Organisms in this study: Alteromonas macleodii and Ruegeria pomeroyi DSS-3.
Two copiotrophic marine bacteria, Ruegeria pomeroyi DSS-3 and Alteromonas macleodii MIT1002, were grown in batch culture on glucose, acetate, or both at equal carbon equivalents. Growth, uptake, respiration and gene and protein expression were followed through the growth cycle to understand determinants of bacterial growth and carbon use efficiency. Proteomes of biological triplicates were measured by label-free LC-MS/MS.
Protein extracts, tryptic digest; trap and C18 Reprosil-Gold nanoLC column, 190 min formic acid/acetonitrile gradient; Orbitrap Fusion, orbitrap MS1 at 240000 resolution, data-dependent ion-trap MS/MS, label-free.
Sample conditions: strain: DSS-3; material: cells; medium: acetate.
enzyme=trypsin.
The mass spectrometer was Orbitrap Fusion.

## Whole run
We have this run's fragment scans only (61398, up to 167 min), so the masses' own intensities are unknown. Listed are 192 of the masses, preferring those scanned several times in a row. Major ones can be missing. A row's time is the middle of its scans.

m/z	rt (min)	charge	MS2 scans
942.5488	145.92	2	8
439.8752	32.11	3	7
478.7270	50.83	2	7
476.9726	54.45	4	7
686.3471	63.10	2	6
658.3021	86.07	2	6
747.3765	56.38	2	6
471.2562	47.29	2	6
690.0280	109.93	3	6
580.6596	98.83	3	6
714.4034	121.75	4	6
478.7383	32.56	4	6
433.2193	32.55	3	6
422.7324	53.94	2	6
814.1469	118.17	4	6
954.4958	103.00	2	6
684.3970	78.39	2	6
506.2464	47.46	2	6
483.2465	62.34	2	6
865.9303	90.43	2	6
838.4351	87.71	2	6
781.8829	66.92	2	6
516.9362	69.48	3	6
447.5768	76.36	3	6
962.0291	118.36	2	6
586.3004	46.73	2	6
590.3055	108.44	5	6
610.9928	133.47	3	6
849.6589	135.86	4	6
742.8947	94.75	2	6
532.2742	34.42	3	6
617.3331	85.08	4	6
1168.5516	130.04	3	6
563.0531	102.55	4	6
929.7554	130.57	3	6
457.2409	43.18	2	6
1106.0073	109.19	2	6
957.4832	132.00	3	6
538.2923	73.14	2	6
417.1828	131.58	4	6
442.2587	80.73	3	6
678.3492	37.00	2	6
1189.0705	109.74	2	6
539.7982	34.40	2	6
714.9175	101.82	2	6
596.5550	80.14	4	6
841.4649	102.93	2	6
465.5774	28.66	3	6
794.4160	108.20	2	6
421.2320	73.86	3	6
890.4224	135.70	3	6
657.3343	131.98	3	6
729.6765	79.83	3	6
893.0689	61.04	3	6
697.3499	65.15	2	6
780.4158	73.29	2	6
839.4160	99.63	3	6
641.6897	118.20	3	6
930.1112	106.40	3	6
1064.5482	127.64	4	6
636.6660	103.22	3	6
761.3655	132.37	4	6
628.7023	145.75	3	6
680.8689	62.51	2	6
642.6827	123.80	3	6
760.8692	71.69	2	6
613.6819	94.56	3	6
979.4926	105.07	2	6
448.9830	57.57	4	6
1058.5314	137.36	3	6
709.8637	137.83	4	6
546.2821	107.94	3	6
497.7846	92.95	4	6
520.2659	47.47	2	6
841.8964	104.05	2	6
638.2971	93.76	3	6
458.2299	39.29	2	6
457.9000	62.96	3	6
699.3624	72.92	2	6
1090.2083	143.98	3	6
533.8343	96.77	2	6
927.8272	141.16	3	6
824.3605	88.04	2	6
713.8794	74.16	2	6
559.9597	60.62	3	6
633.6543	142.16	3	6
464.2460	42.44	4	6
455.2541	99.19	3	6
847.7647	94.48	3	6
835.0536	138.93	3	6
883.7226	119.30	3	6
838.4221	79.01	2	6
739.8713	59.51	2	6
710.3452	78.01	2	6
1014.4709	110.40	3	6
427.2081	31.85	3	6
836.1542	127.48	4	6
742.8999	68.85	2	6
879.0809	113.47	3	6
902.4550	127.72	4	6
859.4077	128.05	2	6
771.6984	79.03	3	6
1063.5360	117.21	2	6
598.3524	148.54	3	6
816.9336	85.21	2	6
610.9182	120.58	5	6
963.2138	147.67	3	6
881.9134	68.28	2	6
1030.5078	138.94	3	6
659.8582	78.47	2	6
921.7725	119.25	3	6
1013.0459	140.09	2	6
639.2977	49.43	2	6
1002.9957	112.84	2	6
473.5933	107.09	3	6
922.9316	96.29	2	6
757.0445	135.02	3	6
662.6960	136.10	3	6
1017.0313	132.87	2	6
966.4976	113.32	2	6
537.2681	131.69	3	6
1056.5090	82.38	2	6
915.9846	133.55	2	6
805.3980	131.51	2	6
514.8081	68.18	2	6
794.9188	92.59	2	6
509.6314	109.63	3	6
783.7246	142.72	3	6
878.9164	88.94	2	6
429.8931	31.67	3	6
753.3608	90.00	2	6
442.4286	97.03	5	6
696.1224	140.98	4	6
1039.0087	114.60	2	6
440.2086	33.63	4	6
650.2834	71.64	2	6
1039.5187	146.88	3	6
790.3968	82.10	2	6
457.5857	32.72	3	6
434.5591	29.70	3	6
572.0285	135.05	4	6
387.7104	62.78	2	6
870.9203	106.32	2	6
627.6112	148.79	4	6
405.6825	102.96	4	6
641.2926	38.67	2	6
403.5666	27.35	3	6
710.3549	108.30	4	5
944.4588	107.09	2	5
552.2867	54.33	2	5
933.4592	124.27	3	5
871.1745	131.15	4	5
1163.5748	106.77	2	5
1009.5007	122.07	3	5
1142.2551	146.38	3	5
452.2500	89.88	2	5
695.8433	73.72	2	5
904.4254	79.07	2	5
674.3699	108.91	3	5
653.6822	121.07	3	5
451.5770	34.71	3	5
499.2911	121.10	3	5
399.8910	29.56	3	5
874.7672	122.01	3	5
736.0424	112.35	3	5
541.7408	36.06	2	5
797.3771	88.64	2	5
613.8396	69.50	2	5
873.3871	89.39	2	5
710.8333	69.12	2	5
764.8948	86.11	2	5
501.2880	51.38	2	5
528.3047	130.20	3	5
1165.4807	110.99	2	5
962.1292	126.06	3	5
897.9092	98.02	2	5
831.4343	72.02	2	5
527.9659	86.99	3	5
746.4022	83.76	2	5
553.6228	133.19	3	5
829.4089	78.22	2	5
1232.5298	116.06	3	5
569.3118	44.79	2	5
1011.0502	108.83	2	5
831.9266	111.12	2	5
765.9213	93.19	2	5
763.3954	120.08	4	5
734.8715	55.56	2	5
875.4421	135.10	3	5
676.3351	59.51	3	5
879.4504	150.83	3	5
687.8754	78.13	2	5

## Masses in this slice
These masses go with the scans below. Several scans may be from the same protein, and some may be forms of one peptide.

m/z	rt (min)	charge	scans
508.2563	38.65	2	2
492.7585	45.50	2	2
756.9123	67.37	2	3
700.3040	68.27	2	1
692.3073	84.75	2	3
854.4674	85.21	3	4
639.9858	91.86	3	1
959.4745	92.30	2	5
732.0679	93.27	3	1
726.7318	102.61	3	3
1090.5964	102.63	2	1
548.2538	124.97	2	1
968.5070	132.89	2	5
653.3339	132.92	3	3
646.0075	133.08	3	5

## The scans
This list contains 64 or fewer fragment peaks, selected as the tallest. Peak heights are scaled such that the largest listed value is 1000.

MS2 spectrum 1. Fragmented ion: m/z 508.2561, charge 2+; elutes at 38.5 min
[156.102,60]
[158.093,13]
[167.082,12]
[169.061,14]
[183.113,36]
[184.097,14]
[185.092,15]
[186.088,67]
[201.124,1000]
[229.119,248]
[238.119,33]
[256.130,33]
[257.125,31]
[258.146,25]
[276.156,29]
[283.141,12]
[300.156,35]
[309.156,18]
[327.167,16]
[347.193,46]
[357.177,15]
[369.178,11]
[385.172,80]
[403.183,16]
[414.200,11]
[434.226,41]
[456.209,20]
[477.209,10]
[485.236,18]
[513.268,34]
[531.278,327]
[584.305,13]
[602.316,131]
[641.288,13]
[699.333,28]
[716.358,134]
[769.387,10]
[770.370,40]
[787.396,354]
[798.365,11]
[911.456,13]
Top hit: DIANAPSAEK
Confidence: high, 99%
Matched peaks:
276.156: y2+
347.193: y3+
434.226: y4+
531.278: y5+
602.316: y6+
716.358: y7+
787.396: y8+
229.119: b2+
300.156: b3+
414.200: b4+
485.236: b5+
258.146: y2-H2O+
513.268: y5-H2O+
584.305: y6-H2O+
699.333: y7-NH3+
769.387: y8-H2O+
770.370: y8-NH3+
201.124: a2+
158.093: internal AN-CO
167.082: internal PS-H2O
185.092: internal PS
186.088: internal AN
238.119: internal APS-H2O
256.130: internal APS
257.125: internal ANA
283.141: internal NAP
327.167: internal APSA
385.172: internal PSAE

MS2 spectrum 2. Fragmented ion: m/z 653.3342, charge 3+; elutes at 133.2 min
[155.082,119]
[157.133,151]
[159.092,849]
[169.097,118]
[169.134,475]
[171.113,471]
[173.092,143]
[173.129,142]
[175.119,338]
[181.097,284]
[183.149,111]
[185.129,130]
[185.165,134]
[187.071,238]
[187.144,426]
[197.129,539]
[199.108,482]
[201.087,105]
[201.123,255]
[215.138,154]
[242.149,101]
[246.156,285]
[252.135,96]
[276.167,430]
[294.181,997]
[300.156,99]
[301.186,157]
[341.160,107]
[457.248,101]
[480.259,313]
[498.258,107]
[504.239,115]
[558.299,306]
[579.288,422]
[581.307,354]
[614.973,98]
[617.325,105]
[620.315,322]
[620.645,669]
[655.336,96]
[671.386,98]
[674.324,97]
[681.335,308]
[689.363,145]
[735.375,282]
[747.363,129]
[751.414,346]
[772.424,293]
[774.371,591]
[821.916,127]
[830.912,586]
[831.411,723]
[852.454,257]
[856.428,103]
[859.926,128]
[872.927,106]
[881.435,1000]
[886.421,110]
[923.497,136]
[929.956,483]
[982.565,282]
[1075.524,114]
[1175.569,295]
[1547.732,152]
Top hit: VPTLGESVTEATVATWFK, carrying a sodium ion in place of a proton (+21.982 Da) at an undetermined site
Confidence: fairly high, 90%
Matched peaks:
294.181: y2+
480.259: y3+
581.307: y4+
751.414: y6+
852.454: y7+
923.497: y8+
1175.569: y10+
681.335: y12++
1547.732: y14+
774.371: y14++
830.912: y15++
881.435: y16++
929.956: y17++
620.315: y17+++
197.129: b2+
579.288: y10-H2O++
872.927: y16-NH3++
169.134: a2+
155.082: internal AT-H2O
171.113: internal LG
173.092: internal AT
173.129: internal VT-CO
181.097: internal PT-H2O
187.071: internal GE
187.144: internal TL-CO
199.108: internal PT
201.123: internal VT
215.138: internal TL
300.156: internal LGE
498.258: internal PTLGE
159.092: imm W
620.645: y17+++ isotope
831.411: y15++ isotope

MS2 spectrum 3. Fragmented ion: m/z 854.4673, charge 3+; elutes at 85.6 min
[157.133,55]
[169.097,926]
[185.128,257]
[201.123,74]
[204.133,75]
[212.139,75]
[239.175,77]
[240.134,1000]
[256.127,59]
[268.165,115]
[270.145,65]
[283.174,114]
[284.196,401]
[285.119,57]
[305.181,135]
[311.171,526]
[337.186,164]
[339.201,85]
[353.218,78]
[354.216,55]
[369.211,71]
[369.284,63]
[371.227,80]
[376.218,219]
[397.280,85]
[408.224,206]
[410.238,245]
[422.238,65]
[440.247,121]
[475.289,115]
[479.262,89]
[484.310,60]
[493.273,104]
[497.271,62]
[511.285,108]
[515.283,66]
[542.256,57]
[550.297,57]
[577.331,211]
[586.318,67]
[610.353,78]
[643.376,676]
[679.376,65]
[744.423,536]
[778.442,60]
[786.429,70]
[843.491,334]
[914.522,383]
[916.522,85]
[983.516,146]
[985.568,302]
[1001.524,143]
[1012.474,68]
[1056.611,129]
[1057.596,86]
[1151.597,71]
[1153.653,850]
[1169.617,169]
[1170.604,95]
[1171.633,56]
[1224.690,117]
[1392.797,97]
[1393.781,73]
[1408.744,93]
Top hit: LAVISGSASGASPAPAAPAAAVTPAVATGK
Confidence: high, 99%
Matched peaks:
204.133: y2+
305.181: y3+
376.218: y4+
475.289: y5+
643.376: y7+
744.423: y8+
843.491: y9+
914.522: y10+
985.568: y11+
1056.611: y12+
1153.653: y13+
577.331: y13++
1224.690: y14+
185.128: b2+
284.196: b3+
397.280: b4+
484.310: b5+
786.429: b9+
1001.524: b12+
1169.617: b14+
1408.744: b17+
610.353: b7-H2O+
983.516: b12-H2O+
1151.597: b14-H2O+
157.133: a2+
369.284: a4+
169.097: internal PA
201.123: internal IS
240.134: internal APA
256.127: internal ASP
268.165: internal PAV
270.145: internal TPA
311.171: internal APAA
337.186: internal PAPA
339.201: internal PAVA
369.211: internal AVTP
371.227: internal AVIS
408.224: internal PAPAA
410.238: internal PAAAV
440.247: internal PAVAT
479.262: internal PAAPAA
497.271: internal PAVATG
511.285: internal PAAAVT

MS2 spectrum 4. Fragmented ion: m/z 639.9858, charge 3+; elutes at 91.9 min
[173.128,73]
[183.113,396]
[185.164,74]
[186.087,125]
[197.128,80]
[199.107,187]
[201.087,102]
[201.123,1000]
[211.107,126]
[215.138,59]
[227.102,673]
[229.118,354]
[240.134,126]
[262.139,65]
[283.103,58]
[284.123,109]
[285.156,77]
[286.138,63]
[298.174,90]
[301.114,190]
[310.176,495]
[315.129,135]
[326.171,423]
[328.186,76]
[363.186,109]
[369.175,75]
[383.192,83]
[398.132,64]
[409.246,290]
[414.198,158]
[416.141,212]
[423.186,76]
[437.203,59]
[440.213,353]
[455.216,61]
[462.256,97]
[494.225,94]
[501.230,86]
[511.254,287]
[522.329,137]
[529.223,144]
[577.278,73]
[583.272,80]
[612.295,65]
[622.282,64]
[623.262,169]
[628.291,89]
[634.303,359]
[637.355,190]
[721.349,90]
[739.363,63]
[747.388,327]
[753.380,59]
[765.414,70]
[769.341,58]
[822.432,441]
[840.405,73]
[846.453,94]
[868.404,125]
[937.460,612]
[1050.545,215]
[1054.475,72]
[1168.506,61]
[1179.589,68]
Top hit: EVPEVNAEIDGQDIVYK
Confidence: high, 99%
Matched peaks:
310.176: y2+
409.246: y3+
522.329: y4+
637.355: y5+
765.414: y6+
822.432: y7+
937.460: y8+
1050.545: y9+
1179.589: y10+
229.118: b2+
326.171: b3+
455.216: b4+
739.363: b7+
868.404: b8+
211.107: b2-H2O+
437.203: b4-H2O+
721.349: b7-H2O+
201.123: a2+
298.174: a3+
840.405: a8+
186.087: internal NA
197.128: internal VP
199.107: internal PE-CO
201.087: internal AE
227.102: internal PE
285.156: internal VNA
286.138: internal IDG
301.114: internal DGQ
315.129: internal NAE
328.186: internal DIV
414.198: internal EVNA
416.141: internal DGQD
440.213: internal PEVN
511.254: internal PEVNA

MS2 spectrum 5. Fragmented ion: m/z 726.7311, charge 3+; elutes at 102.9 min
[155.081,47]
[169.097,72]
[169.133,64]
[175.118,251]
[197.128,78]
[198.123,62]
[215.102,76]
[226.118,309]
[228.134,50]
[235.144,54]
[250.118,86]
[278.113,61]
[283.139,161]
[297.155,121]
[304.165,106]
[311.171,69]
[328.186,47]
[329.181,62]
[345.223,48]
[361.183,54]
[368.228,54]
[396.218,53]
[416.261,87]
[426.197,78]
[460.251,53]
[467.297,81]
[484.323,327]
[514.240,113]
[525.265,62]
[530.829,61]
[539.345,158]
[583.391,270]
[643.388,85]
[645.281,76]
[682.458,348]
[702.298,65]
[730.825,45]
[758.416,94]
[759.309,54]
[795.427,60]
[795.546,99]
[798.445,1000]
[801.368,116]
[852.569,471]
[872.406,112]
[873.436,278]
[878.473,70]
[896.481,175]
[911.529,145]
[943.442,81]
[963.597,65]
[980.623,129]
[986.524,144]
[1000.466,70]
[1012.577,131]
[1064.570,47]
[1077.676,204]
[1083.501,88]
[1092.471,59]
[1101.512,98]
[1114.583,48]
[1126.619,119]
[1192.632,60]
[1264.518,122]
Top hit: NYVHMGVAAGTPQGLVVPVIR
Confidence: high, 99%
Matched peaks:
175.118: y1+
484.323: y4+
583.391: y5+
682.458: y6+
795.546: y7+
852.569: y8+
980.623: y9+
1077.676: y10+
539.345: y10++
278.113: b2+
514.240: b4+
645.281: b5+
702.298: b6+
801.368: b7+
872.406: b8+
943.442: b9+
1000.466: b10+
1101.512: b11+
467.297: y4-NH3+
963.597: y9-NH3+
530.829: y10-NH3++
1083.501: b11-H2O+
250.118: a2+
169.133: internal VP-CO
197.128: internal VP
198.123: internal PQ-CO
226.118: internal PQ
228.134: internal GVA
283.139: internal PQG
Probably co-isolated: ADERPLLTPAQIDDNIAGIR/3 at m/z 726.72, with y3+ 345.223, y4+ 416.261, y6+ 643.388, y7+ 758.416, y8+ 873.436, b8+ 896.481, y9+ 986.524, b10+ 1064.570, y10+ 1114.583, b11+ 1192.632

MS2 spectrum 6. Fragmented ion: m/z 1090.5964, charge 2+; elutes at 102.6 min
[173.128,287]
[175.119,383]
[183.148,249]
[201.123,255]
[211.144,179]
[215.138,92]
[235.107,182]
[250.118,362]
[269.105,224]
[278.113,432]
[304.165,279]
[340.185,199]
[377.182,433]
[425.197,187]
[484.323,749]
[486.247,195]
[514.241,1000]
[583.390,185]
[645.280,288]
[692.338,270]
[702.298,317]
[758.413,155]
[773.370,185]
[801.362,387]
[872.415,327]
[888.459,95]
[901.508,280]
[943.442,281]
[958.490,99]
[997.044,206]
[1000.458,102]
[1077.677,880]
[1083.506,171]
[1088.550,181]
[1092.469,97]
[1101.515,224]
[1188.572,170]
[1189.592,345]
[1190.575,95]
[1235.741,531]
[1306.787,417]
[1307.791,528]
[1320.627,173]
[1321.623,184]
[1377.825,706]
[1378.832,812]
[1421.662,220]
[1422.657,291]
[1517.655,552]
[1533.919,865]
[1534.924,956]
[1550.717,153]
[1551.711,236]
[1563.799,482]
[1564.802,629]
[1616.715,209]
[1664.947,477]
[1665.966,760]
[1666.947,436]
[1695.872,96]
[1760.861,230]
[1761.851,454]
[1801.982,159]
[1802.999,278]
Top hit: NYVHMGVAAGTPQGLVVPVIR picked at isotope +2
Confidence: high, 99%
Matched peaks:
175.119: y1+
484.323: y4+
583.390: y5+
1077.677: y10+
1235.741: y12+
1306.787: y13+
1377.825: y14+
1533.919: y16+
1664.947: y17+
1801.982: y18+
901.508: y18++
278.113: b2+
377.182: b3+
514.241: b4+
645.280: b5+
702.298: b6+
801.362: b7+
872.415: b8+
943.442: b9+
1000.458: b10+
1101.515: b11+
692.338: b14++
1083.506: b11-H2O+
250.118: a2+
486.247: a4+
773.370: a7+
269.105: internal HM
425.197: internal VHMG
1307.791: y13+ isotope
1378.832: y14+ isotope
1534.924: y16+ isotope
1802.999: y18+ isotope

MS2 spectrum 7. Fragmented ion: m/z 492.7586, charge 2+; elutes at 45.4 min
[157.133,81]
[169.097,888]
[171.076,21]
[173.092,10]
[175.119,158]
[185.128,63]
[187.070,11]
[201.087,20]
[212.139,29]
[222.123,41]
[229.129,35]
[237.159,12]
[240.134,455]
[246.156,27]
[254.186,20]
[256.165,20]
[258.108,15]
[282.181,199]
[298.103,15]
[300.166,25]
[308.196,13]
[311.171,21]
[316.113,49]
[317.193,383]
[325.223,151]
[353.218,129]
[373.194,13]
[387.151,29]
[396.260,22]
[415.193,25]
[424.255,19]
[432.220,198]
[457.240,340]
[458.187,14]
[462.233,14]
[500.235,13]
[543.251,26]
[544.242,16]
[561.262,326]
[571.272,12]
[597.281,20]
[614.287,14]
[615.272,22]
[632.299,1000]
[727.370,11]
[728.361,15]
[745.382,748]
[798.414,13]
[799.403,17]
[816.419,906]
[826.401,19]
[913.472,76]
Top hit: APALAEDAAR
Confidence: high, 99%
Matched peaks:
175.119: y1+
246.156: y2+
317.193: y3+
432.220: y4+
561.262: y5+
632.299: y6+
745.382: y7+
373.194: y7++
816.419: y8+
913.472: y9+
457.240: y9++
169.097: b2+
240.134: b3+
353.218: b4+
424.255: b5+
229.129: y2-NH3+
300.166: y3-NH3+
415.193: y4-NH3+
543.251: y5-H2O+
614.287: y6-H2O+
615.272: y6-NH3+
727.370: y7-H2O+
728.361: y7-NH3+
798.414: y8-H2O+
222.123: b3-H2O+
212.139: a3+
325.223: a4+
396.260: a5+
157.133: internal AL-CO
173.092: internal AE-CO
185.128: internal AL
187.070: internal DA
201.087: internal AE
256.165: internal ALA
258.108: internal DAA
282.181: internal PAL
298.103: internal AED-H2O
316.113: internal AED
387.151: internal AEDA

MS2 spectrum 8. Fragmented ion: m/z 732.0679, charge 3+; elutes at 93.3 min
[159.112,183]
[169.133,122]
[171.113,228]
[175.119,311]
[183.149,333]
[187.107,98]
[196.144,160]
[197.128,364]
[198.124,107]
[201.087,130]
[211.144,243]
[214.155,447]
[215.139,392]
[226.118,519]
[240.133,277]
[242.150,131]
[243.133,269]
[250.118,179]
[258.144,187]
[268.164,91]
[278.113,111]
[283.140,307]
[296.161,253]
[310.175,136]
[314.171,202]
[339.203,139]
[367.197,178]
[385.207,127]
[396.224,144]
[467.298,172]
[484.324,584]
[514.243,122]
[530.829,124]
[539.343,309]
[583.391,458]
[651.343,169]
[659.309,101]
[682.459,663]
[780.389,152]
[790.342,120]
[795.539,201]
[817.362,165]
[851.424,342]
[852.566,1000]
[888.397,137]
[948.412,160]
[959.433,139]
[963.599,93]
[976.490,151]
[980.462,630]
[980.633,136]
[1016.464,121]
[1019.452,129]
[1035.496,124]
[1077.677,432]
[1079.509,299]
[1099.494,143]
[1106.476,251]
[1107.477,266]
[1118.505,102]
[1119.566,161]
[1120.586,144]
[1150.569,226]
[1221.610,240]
Relative to scan 5, this peptide measures about 16.01 Da heavier. Recurring here: that scan's y4+, y5+, y6+, y7+, y8+, y9+, y10+ and y10++. Moved by the same mass: scan 5's b7+ to 817.362, b8+ to 888.397, b9+ to 959.433, b10+ to 1016.464.
Top hit: NYVHM(ox)GVAAGTPQGLVVPVIR
Confidence: high, 99%
Matched peaks:
175.119: y1+
484.324: y4+
583.391: y5+
682.459: y6+
795.539: y7+
852.566: y8+
980.633: y9+
1077.677: y10+
539.343: y10++
278.113: b2+
514.243: b4+
817.362: b7+
888.397: b8+
959.433: b9+
1016.464: b10+
467.298: y4-NH3+
963.599: y9-NH3+
530.829: y10-NH3++
1099.494: b11-H2O+
1150.569: b12-CH4SO+
250.118: a2+
242.150: internal VAA
283.140: internal PQG
396.224: internal PQGL

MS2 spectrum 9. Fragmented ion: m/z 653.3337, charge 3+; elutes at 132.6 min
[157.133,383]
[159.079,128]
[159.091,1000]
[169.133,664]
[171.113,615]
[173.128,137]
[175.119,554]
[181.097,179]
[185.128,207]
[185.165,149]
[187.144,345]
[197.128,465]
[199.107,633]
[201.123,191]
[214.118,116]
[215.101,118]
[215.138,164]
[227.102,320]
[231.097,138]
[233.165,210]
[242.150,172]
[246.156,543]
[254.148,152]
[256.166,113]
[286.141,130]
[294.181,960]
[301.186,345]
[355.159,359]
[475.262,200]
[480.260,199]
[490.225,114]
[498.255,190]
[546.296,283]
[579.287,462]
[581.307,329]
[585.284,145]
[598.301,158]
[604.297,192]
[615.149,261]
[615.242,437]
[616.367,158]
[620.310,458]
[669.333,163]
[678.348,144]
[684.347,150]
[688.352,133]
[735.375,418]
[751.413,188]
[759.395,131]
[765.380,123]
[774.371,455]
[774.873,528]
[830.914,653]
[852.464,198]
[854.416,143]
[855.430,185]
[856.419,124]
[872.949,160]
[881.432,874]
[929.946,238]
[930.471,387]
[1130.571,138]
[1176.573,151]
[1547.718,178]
Same precursor as scan 2. The peaks in common include scan 2's y4+, y6+, y7+, y14+, y14++, y15++, y16++ and y17+++.
Top hit: VPTLGESVTEATVATWFK + a sodium ion in place of a proton (+21.982 Da) (site open)
Confidence: fairly high, 90%
Matched peaks:
294.181: y2+
480.260: y3+
581.307: y4+
751.413: y6+
852.464: y7+
1547.718: y14+
774.371: y14++
830.914: y15++
881.432: y16++
620.310: y17+++
197.128: b2+
579.287: y10-H2O++
169.133: a2+
498.255: internal PTLGE
585.284: internal PTLGES
159.091: imm W
774.873: y14++ isotope

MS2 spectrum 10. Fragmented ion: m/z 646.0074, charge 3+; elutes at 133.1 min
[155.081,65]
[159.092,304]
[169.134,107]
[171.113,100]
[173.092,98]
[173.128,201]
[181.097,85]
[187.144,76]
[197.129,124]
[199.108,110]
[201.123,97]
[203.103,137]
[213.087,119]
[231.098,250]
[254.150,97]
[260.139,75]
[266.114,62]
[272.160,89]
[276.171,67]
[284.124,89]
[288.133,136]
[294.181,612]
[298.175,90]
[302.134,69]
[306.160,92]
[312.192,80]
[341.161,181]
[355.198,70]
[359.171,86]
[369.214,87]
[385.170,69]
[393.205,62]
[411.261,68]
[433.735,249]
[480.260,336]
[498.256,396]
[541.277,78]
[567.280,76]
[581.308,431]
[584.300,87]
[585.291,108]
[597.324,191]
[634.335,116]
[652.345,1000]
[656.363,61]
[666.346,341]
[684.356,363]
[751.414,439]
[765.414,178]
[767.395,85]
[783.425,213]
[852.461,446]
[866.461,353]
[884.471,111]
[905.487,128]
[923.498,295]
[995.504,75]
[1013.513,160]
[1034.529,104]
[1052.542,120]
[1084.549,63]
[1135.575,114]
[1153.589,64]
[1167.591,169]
Against scan 9, this peptide measures about 21.98 Da lighter. Recurring here: that scan's b2+, y2+, y3+, y4+, y6+ and y7+.
Top hit: VPTLGESVTEATVATWFK
Confidence: fairly high, 90%
Also possible: PVTLGESVTEATVATWFK (very low, 5%)
The peaks leave doubt about the order of one residue pair.
Matched peaks for the first candidate:
294.181: y2+
480.260: y3+
581.308: y4+
652.345: y5+
751.414: y6+
852.461: y7+
923.498: y8+
1052.542: y9+
1153.589: y10+
197.129: b2+
298.175: b3+
411.261: b4+
597.324: b6+
684.356: b7+
783.425: b8+
884.471: b9+
1013.513: b10+
1084.549: b11+
276.171: y2-H2O+
634.335: y5-H2O+
905.487: y8-H2O+
1034.529: y9-H2O+
1135.575: y10-H2O+
666.346: b7-H2O+
765.414: b8-H2O+
866.461: b9-H2O+
995.504: b10-H2O+
1167.591: b12-H2O+
169.134: a2+
656.363: a7+
155.081: internal AT-H2O
171.113: internal LG
173.092: internal AT
173.128: internal VT-CO
181.097: internal PT-H2O
199.108: internal PT
201.123: internal VT
203.103: internal TE-CO
213.087: internal TE-H2O
231.098: internal TE
254.150: internal TLG-H2O
260.139: internal TW-CO
272.160: internal TLG
284.124: internal TEA-H2O
288.133: internal TW
302.134: internal TEA
312.192: internal PTL
341.161: internal ATW-H2O
359.171: internal ATW
369.214: internal PTLG
498.256: internal PTLGE
585.291: internal PTLGES
159.092: imm W

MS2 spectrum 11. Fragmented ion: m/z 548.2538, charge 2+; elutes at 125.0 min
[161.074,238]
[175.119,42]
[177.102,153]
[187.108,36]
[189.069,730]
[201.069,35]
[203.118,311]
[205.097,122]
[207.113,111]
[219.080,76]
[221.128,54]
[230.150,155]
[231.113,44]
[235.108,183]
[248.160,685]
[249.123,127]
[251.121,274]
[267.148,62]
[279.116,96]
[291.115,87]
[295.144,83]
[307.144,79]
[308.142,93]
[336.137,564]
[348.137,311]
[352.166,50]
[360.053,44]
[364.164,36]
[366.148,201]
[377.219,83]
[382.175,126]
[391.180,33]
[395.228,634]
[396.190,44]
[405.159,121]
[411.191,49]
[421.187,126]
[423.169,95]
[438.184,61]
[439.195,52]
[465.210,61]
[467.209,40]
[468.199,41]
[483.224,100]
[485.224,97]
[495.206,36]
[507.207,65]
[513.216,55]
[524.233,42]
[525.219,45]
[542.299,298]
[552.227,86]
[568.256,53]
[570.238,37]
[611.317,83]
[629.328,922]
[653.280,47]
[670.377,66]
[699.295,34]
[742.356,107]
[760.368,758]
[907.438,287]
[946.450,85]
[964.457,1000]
Top hit: MGFMSFFTK
Confidence: high, 99%
Matched peaks:
248.160: y2+
395.228: y3+
542.299: y4+
629.328: y5+
760.368: y6+
907.438: y7+
964.457: y8+
189.069: b2+
336.137: b3+
230.150: y2-H2O+
377.219: y3-H2O+
611.317: y5-H2O+
742.356: y6-H2O+
946.450: y8-H2O+
161.074: a2+
308.142: a3+
177.102: internal GF-CO
201.069: internal MS-H2O
205.097: internal GF
207.113: internal SF-CO
219.080: internal MS
221.128: internal FT-CO
231.113: internal FT-H2O
235.108: internal SF
249.123: internal FT
251.121: internal FM-CO
267.148: internal FF-CO
279.116: internal FM
295.144: internal FF
348.137: internal FMS-H2O
364.164: internal SFF-H2O
366.148: internal FMS
382.175: internal SFF
396.190: internal FFT
423.169: internal GFMS
483.224: internal SFFT
513.216: internal FMSF

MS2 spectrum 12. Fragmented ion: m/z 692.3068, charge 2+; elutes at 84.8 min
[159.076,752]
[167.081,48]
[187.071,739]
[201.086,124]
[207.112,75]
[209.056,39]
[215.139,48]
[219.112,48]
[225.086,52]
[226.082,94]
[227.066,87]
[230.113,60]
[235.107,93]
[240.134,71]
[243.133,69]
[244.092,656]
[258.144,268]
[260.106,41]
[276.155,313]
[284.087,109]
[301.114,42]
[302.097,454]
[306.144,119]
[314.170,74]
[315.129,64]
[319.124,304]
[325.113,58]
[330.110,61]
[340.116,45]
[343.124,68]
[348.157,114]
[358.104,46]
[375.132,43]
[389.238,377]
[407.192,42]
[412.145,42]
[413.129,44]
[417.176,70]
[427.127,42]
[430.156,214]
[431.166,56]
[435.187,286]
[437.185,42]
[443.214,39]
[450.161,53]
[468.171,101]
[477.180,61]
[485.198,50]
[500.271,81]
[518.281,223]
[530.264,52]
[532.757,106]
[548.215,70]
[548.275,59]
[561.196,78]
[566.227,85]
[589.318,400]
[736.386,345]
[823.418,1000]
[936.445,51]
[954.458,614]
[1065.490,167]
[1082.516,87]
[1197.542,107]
Top hit: DADQMSFAEIEK
Confidence: high, 99%
Matched peaks:
276.155: y2+
389.238: y3+
518.281: y4+
589.318: y5+
736.386: y6+
823.418: y7+
954.458: y8+
1082.516: y9+
1197.542: y10+
187.071: b2+
302.097: b3+
430.156: b4+
561.196: b5+
258.144: y2-H2O+
500.271: y4-H2O+
936.445: y8-H2O+
1065.490: y9-NH3+
532.757: y9-H2O++
284.087: b3-H2O+
412.145: b4-H2O+
413.129: b4-NH3+
159.076: a2+
201.086: internal AE
207.112: internal SF-CO
215.139: internal EI-CO
219.112: internal FA
235.107: internal SF
243.133: internal EI
244.092: internal DQ
260.106: internal QM
306.144: internal SFA
314.170: internal AEI
315.129: internal ADQ
348.157: internal FAE
375.132: internal DQM
435.187: internal SFAE
437.185: internal MSFA
443.214: internal AEIE

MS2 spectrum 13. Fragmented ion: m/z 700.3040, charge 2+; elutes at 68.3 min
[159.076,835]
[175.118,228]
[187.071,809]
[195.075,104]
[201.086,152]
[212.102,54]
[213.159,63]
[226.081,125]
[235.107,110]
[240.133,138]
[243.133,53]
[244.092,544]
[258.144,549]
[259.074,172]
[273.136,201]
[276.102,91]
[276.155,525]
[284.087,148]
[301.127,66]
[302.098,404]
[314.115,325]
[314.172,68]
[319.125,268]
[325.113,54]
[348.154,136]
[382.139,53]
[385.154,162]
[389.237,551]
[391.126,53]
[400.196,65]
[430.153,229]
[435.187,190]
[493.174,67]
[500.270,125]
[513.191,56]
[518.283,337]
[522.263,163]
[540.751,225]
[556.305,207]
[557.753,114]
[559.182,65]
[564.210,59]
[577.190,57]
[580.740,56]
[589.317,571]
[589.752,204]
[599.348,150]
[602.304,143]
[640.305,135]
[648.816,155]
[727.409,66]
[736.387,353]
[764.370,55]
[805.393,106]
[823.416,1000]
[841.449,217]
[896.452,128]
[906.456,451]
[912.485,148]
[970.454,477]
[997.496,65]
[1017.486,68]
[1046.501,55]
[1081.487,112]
Compared with scan 12, the neutral mass is about 15.99 Da heavier. The peaks in common include scan 12's b3+, b4+, y2+, y3+, y4+, y5+, y6+ and y7+. Shifted by that mass: that scan's b5+ to 577.190, y8+ to 970.454.
Top hit: DADQM(ox)SFAEIEK
Confidence: high, 99%
Matched peaks:
276.155: y2+
389.237: y3+
518.283: y4+
589.317: y5+
736.387: y6+
823.416: y7+
970.454: y8+
187.071: b2+
302.098: b3+
430.153: b4+
577.190: b5+
258.144: y2-H2O+
500.270: y4-H2O+
906.456: y8-CH4SO+
1081.487: y9-NH3+
540.751: y9-H2O++
284.087: b3-H2O+
513.191: b5-CH4SO+
559.182: b5-H2O+
159.076: a2+
201.086: internal AE
235.107: internal SF
243.133: internal EI
244.092: internal DQ
276.102: internal QM(ox)
314.172: internal AEI
348.154: internal FAE
382.139: internal M(ox)SF
391.126: internal DQM(ox)
435.187: internal SFAE

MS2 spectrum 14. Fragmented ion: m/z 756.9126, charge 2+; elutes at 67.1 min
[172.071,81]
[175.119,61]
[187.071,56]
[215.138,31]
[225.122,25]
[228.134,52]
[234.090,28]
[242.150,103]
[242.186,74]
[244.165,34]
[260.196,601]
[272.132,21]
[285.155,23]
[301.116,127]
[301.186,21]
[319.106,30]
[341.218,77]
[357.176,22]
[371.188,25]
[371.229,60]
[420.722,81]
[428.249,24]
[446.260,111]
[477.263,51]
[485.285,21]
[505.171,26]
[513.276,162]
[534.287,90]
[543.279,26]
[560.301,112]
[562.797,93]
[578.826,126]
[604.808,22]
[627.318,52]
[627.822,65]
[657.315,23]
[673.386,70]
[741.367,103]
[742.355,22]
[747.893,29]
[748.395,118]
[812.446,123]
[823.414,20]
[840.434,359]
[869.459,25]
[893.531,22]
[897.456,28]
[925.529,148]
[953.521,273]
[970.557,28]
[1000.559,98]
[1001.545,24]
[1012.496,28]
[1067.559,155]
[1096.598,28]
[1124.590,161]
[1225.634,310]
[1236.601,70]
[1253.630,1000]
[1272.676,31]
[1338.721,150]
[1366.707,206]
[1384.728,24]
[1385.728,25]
Top hit: IQDRPMVINGEIK
Confidence: high, 99%
Matched peaks:
260.196: y2+
446.260: y4+
560.301: y5+
673.386: y6+
1000.559: y9+
578.826: y10++
242.150: b2+
357.176: b3+
513.276: b4+
741.367: b6+
371.188: b6++
840.434: b7+
420.722: b7++
953.521: b8+
477.263: b8++
1067.559: b9+
534.287: b9++
1124.590: b10+
562.797: b10++
1253.630: b11+
627.318: b11++
1366.707: b12+
242.186: y2-H2O+
371.229: y3-H2O+
428.249: y4-H2O+
543.279: y5-NH3+
627.822: y11-NH3++
225.122: b2-NH3+
823.414: b7-NH3+
1236.601: b11-NH3+
485.285: a4+
812.446: a7+
925.529: a8+
1225.634: a11+
1338.721: a12+
748.395: precursor-NH3++
172.071: internal NG
187.071: internal GE
228.134: internal IN
285.155: internal ING
301.116: internal NGE

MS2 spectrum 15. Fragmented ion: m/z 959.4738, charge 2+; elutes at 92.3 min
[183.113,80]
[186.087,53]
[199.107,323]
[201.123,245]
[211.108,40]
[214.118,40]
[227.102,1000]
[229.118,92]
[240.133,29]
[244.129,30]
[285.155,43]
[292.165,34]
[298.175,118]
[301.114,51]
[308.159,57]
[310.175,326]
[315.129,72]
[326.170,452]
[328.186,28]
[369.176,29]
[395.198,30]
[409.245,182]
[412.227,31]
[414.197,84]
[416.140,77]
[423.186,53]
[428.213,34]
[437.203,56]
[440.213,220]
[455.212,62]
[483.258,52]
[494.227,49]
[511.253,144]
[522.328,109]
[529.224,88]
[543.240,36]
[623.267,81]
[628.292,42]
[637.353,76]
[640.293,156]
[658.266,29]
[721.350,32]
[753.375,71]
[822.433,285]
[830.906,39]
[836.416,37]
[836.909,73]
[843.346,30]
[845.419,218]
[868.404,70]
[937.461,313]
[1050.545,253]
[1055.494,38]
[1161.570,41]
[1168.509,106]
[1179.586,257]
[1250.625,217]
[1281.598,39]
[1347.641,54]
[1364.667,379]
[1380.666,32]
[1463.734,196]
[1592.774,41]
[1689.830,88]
Same neutral mass as scan 4, in a different charge state and at about the same time. Shared peaks include that scan's y2+, y3+, y4+, y5+, y7+, y8+, y9+ and y10+.
Top hit: EVPEVNAEIDGQDIVYK
Confidence: high, 99%
Matched peaks:
310.175: y2+
409.245: y3+
522.328: y4+
637.353: y5+
822.433: y7+
937.461: y8+
1050.545: y9+
1179.586: y10+
1250.625: y11+
1364.667: y12+
1463.734: y13+
1592.774: y14+
1689.830: y15+
845.419: y15++
229.118: b2+
326.170: b3+
455.212: b4+
868.404: b8+
1281.598: b12+
292.165: y2-H2O+
1161.570: y10-H2O+
1347.641: y12-NH3+
836.416: y15-H2O++
836.909: y15-NH3++
211.108: b2-H2O+
308.159: b3-H2O+
437.203: b4-H2O+
721.350: b7-H2O+
201.123: a2+
298.175: a3+
186.087: internal NA
199.107: internal PE-CO
214.118: internal VN
227.102: internal PE
285.155: internal VNA
301.114: internal DGQ
315.129: internal NAE
328.186: internal DIV
414.197: internal EVNA
416.140: internal DGQD
428.213: internal NAEI
440.213: internal PEVN
511.253: internal PEVNA
640.293: internal PEVNAE

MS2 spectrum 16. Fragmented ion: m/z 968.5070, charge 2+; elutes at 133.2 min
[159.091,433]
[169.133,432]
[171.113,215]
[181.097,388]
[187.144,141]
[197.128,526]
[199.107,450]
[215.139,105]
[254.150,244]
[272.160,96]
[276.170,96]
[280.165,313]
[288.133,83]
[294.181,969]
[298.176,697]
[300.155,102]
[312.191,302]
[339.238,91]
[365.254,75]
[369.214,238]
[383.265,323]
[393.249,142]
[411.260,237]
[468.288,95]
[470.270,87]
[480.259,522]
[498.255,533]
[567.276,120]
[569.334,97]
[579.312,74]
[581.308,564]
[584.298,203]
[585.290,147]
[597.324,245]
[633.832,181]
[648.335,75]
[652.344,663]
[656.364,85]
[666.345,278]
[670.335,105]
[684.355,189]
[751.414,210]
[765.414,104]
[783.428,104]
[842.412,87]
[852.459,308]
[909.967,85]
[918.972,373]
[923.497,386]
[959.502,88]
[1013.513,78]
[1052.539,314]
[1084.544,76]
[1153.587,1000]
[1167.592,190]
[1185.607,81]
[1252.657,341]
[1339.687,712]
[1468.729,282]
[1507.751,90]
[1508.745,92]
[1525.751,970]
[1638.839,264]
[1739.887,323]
Same neutral mass as scan 10, at another charge and at about the same time. Recurring here: that scan's y3+, y4+, y5+, y6+, y7+, y8+, y9+ and y10+.
Top hit: VPTLGESVTEATVATWFK
Confidence: high, 99%
Matched peaks:
294.181: y2+
480.259: y3+
581.308: y4+
652.344: y5+
751.414: y6+
852.459: y7+
923.497: y8+
1052.539: y9+
1153.587: y10+
1252.657: y11+
1339.687: y12+
1468.729: y13+
1525.751: y14+
1638.839: y15+
1739.887: y16+
918.972: y17++
197.128: b2+
298.176: b3+
411.260: b4+
597.324: b6+
684.355: b7+
783.428: b8+
1013.513: b10+
1084.544: b11+
1185.607: b12+
276.170: y2-H2O+
1507.751: y14-H2O+
909.967: y17-H2O++
280.165: b3-H2O+
393.249: b4-H2O+
579.312: b6-H2O+
666.345: b7-H2O+
765.414: b8-H2O+
1167.592: b12-H2O+
169.133: a2+
383.265: a4+
656.364: a7+
959.502: precursor-H2O++
171.113: internal LG
181.097: internal PT-H2O
187.144: internal TL-CO
199.107: internal PT
215.139: internal TL
254.150: internal TLG-H2O
272.160: internal TLG
288.133: internal TW
300.155: internal LGE
312.191: internal PTL
369.214: internal PTLG
498.255: internal PTLGE
585.290: internal PTLGES
159.091: imm W
1508.745: y14-H2O+ isotope

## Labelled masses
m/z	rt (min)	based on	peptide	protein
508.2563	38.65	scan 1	DIANAPSAEK	sucB
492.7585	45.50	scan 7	APALAEDAAR	sucB
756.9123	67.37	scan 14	IQDRPMVINGEIK	sucB
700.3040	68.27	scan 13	DADQM(ox)SFAEIEK	sucB
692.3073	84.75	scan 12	DADQMSFAEIEK	sucB
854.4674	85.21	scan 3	LAVISGSASGASPAPAAPAAAVTPAVATGK	sucB
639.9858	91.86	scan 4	EVPEVNAEIDGQDIVYK	sucB
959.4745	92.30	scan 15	EVPEVNAEIDGQDIVYK	sucB
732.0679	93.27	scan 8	NYVHM(ox)GVAAGTPQGLVVPVIR	sucB
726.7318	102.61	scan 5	NYVHMGVAAGTPQGLVVPVIR	sucB
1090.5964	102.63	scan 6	NYVHMGVAAGTPQGLVVPVIR picked at isotope +2	sucB
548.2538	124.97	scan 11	MGFMSFFTK	sucB
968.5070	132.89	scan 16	VPTLGESVTEATVATWFK	sucB
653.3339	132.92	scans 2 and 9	VPTLGESVTEATVATWFK, carrying a sodium ion in place of a proton (+21.982 Da) at an undetermined site	sucB
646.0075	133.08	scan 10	VPTLGESVTEATVATWFK	sucB

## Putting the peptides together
- Scans 1, 2, 3, 4, 5, 6, 7, 8, 9, 10, 11, 12, 13, 14, 15 and 16: 9 peptides of Dihydrolipoyllysine-residue succinyltransferase component of 2-oxoglutarate dehydrogenase complex (sucB, Q5LXC8). These scans cover residues 7-24, 172-211, 263-272, 329-337, 345-394 and 448-460 of its 502 residues.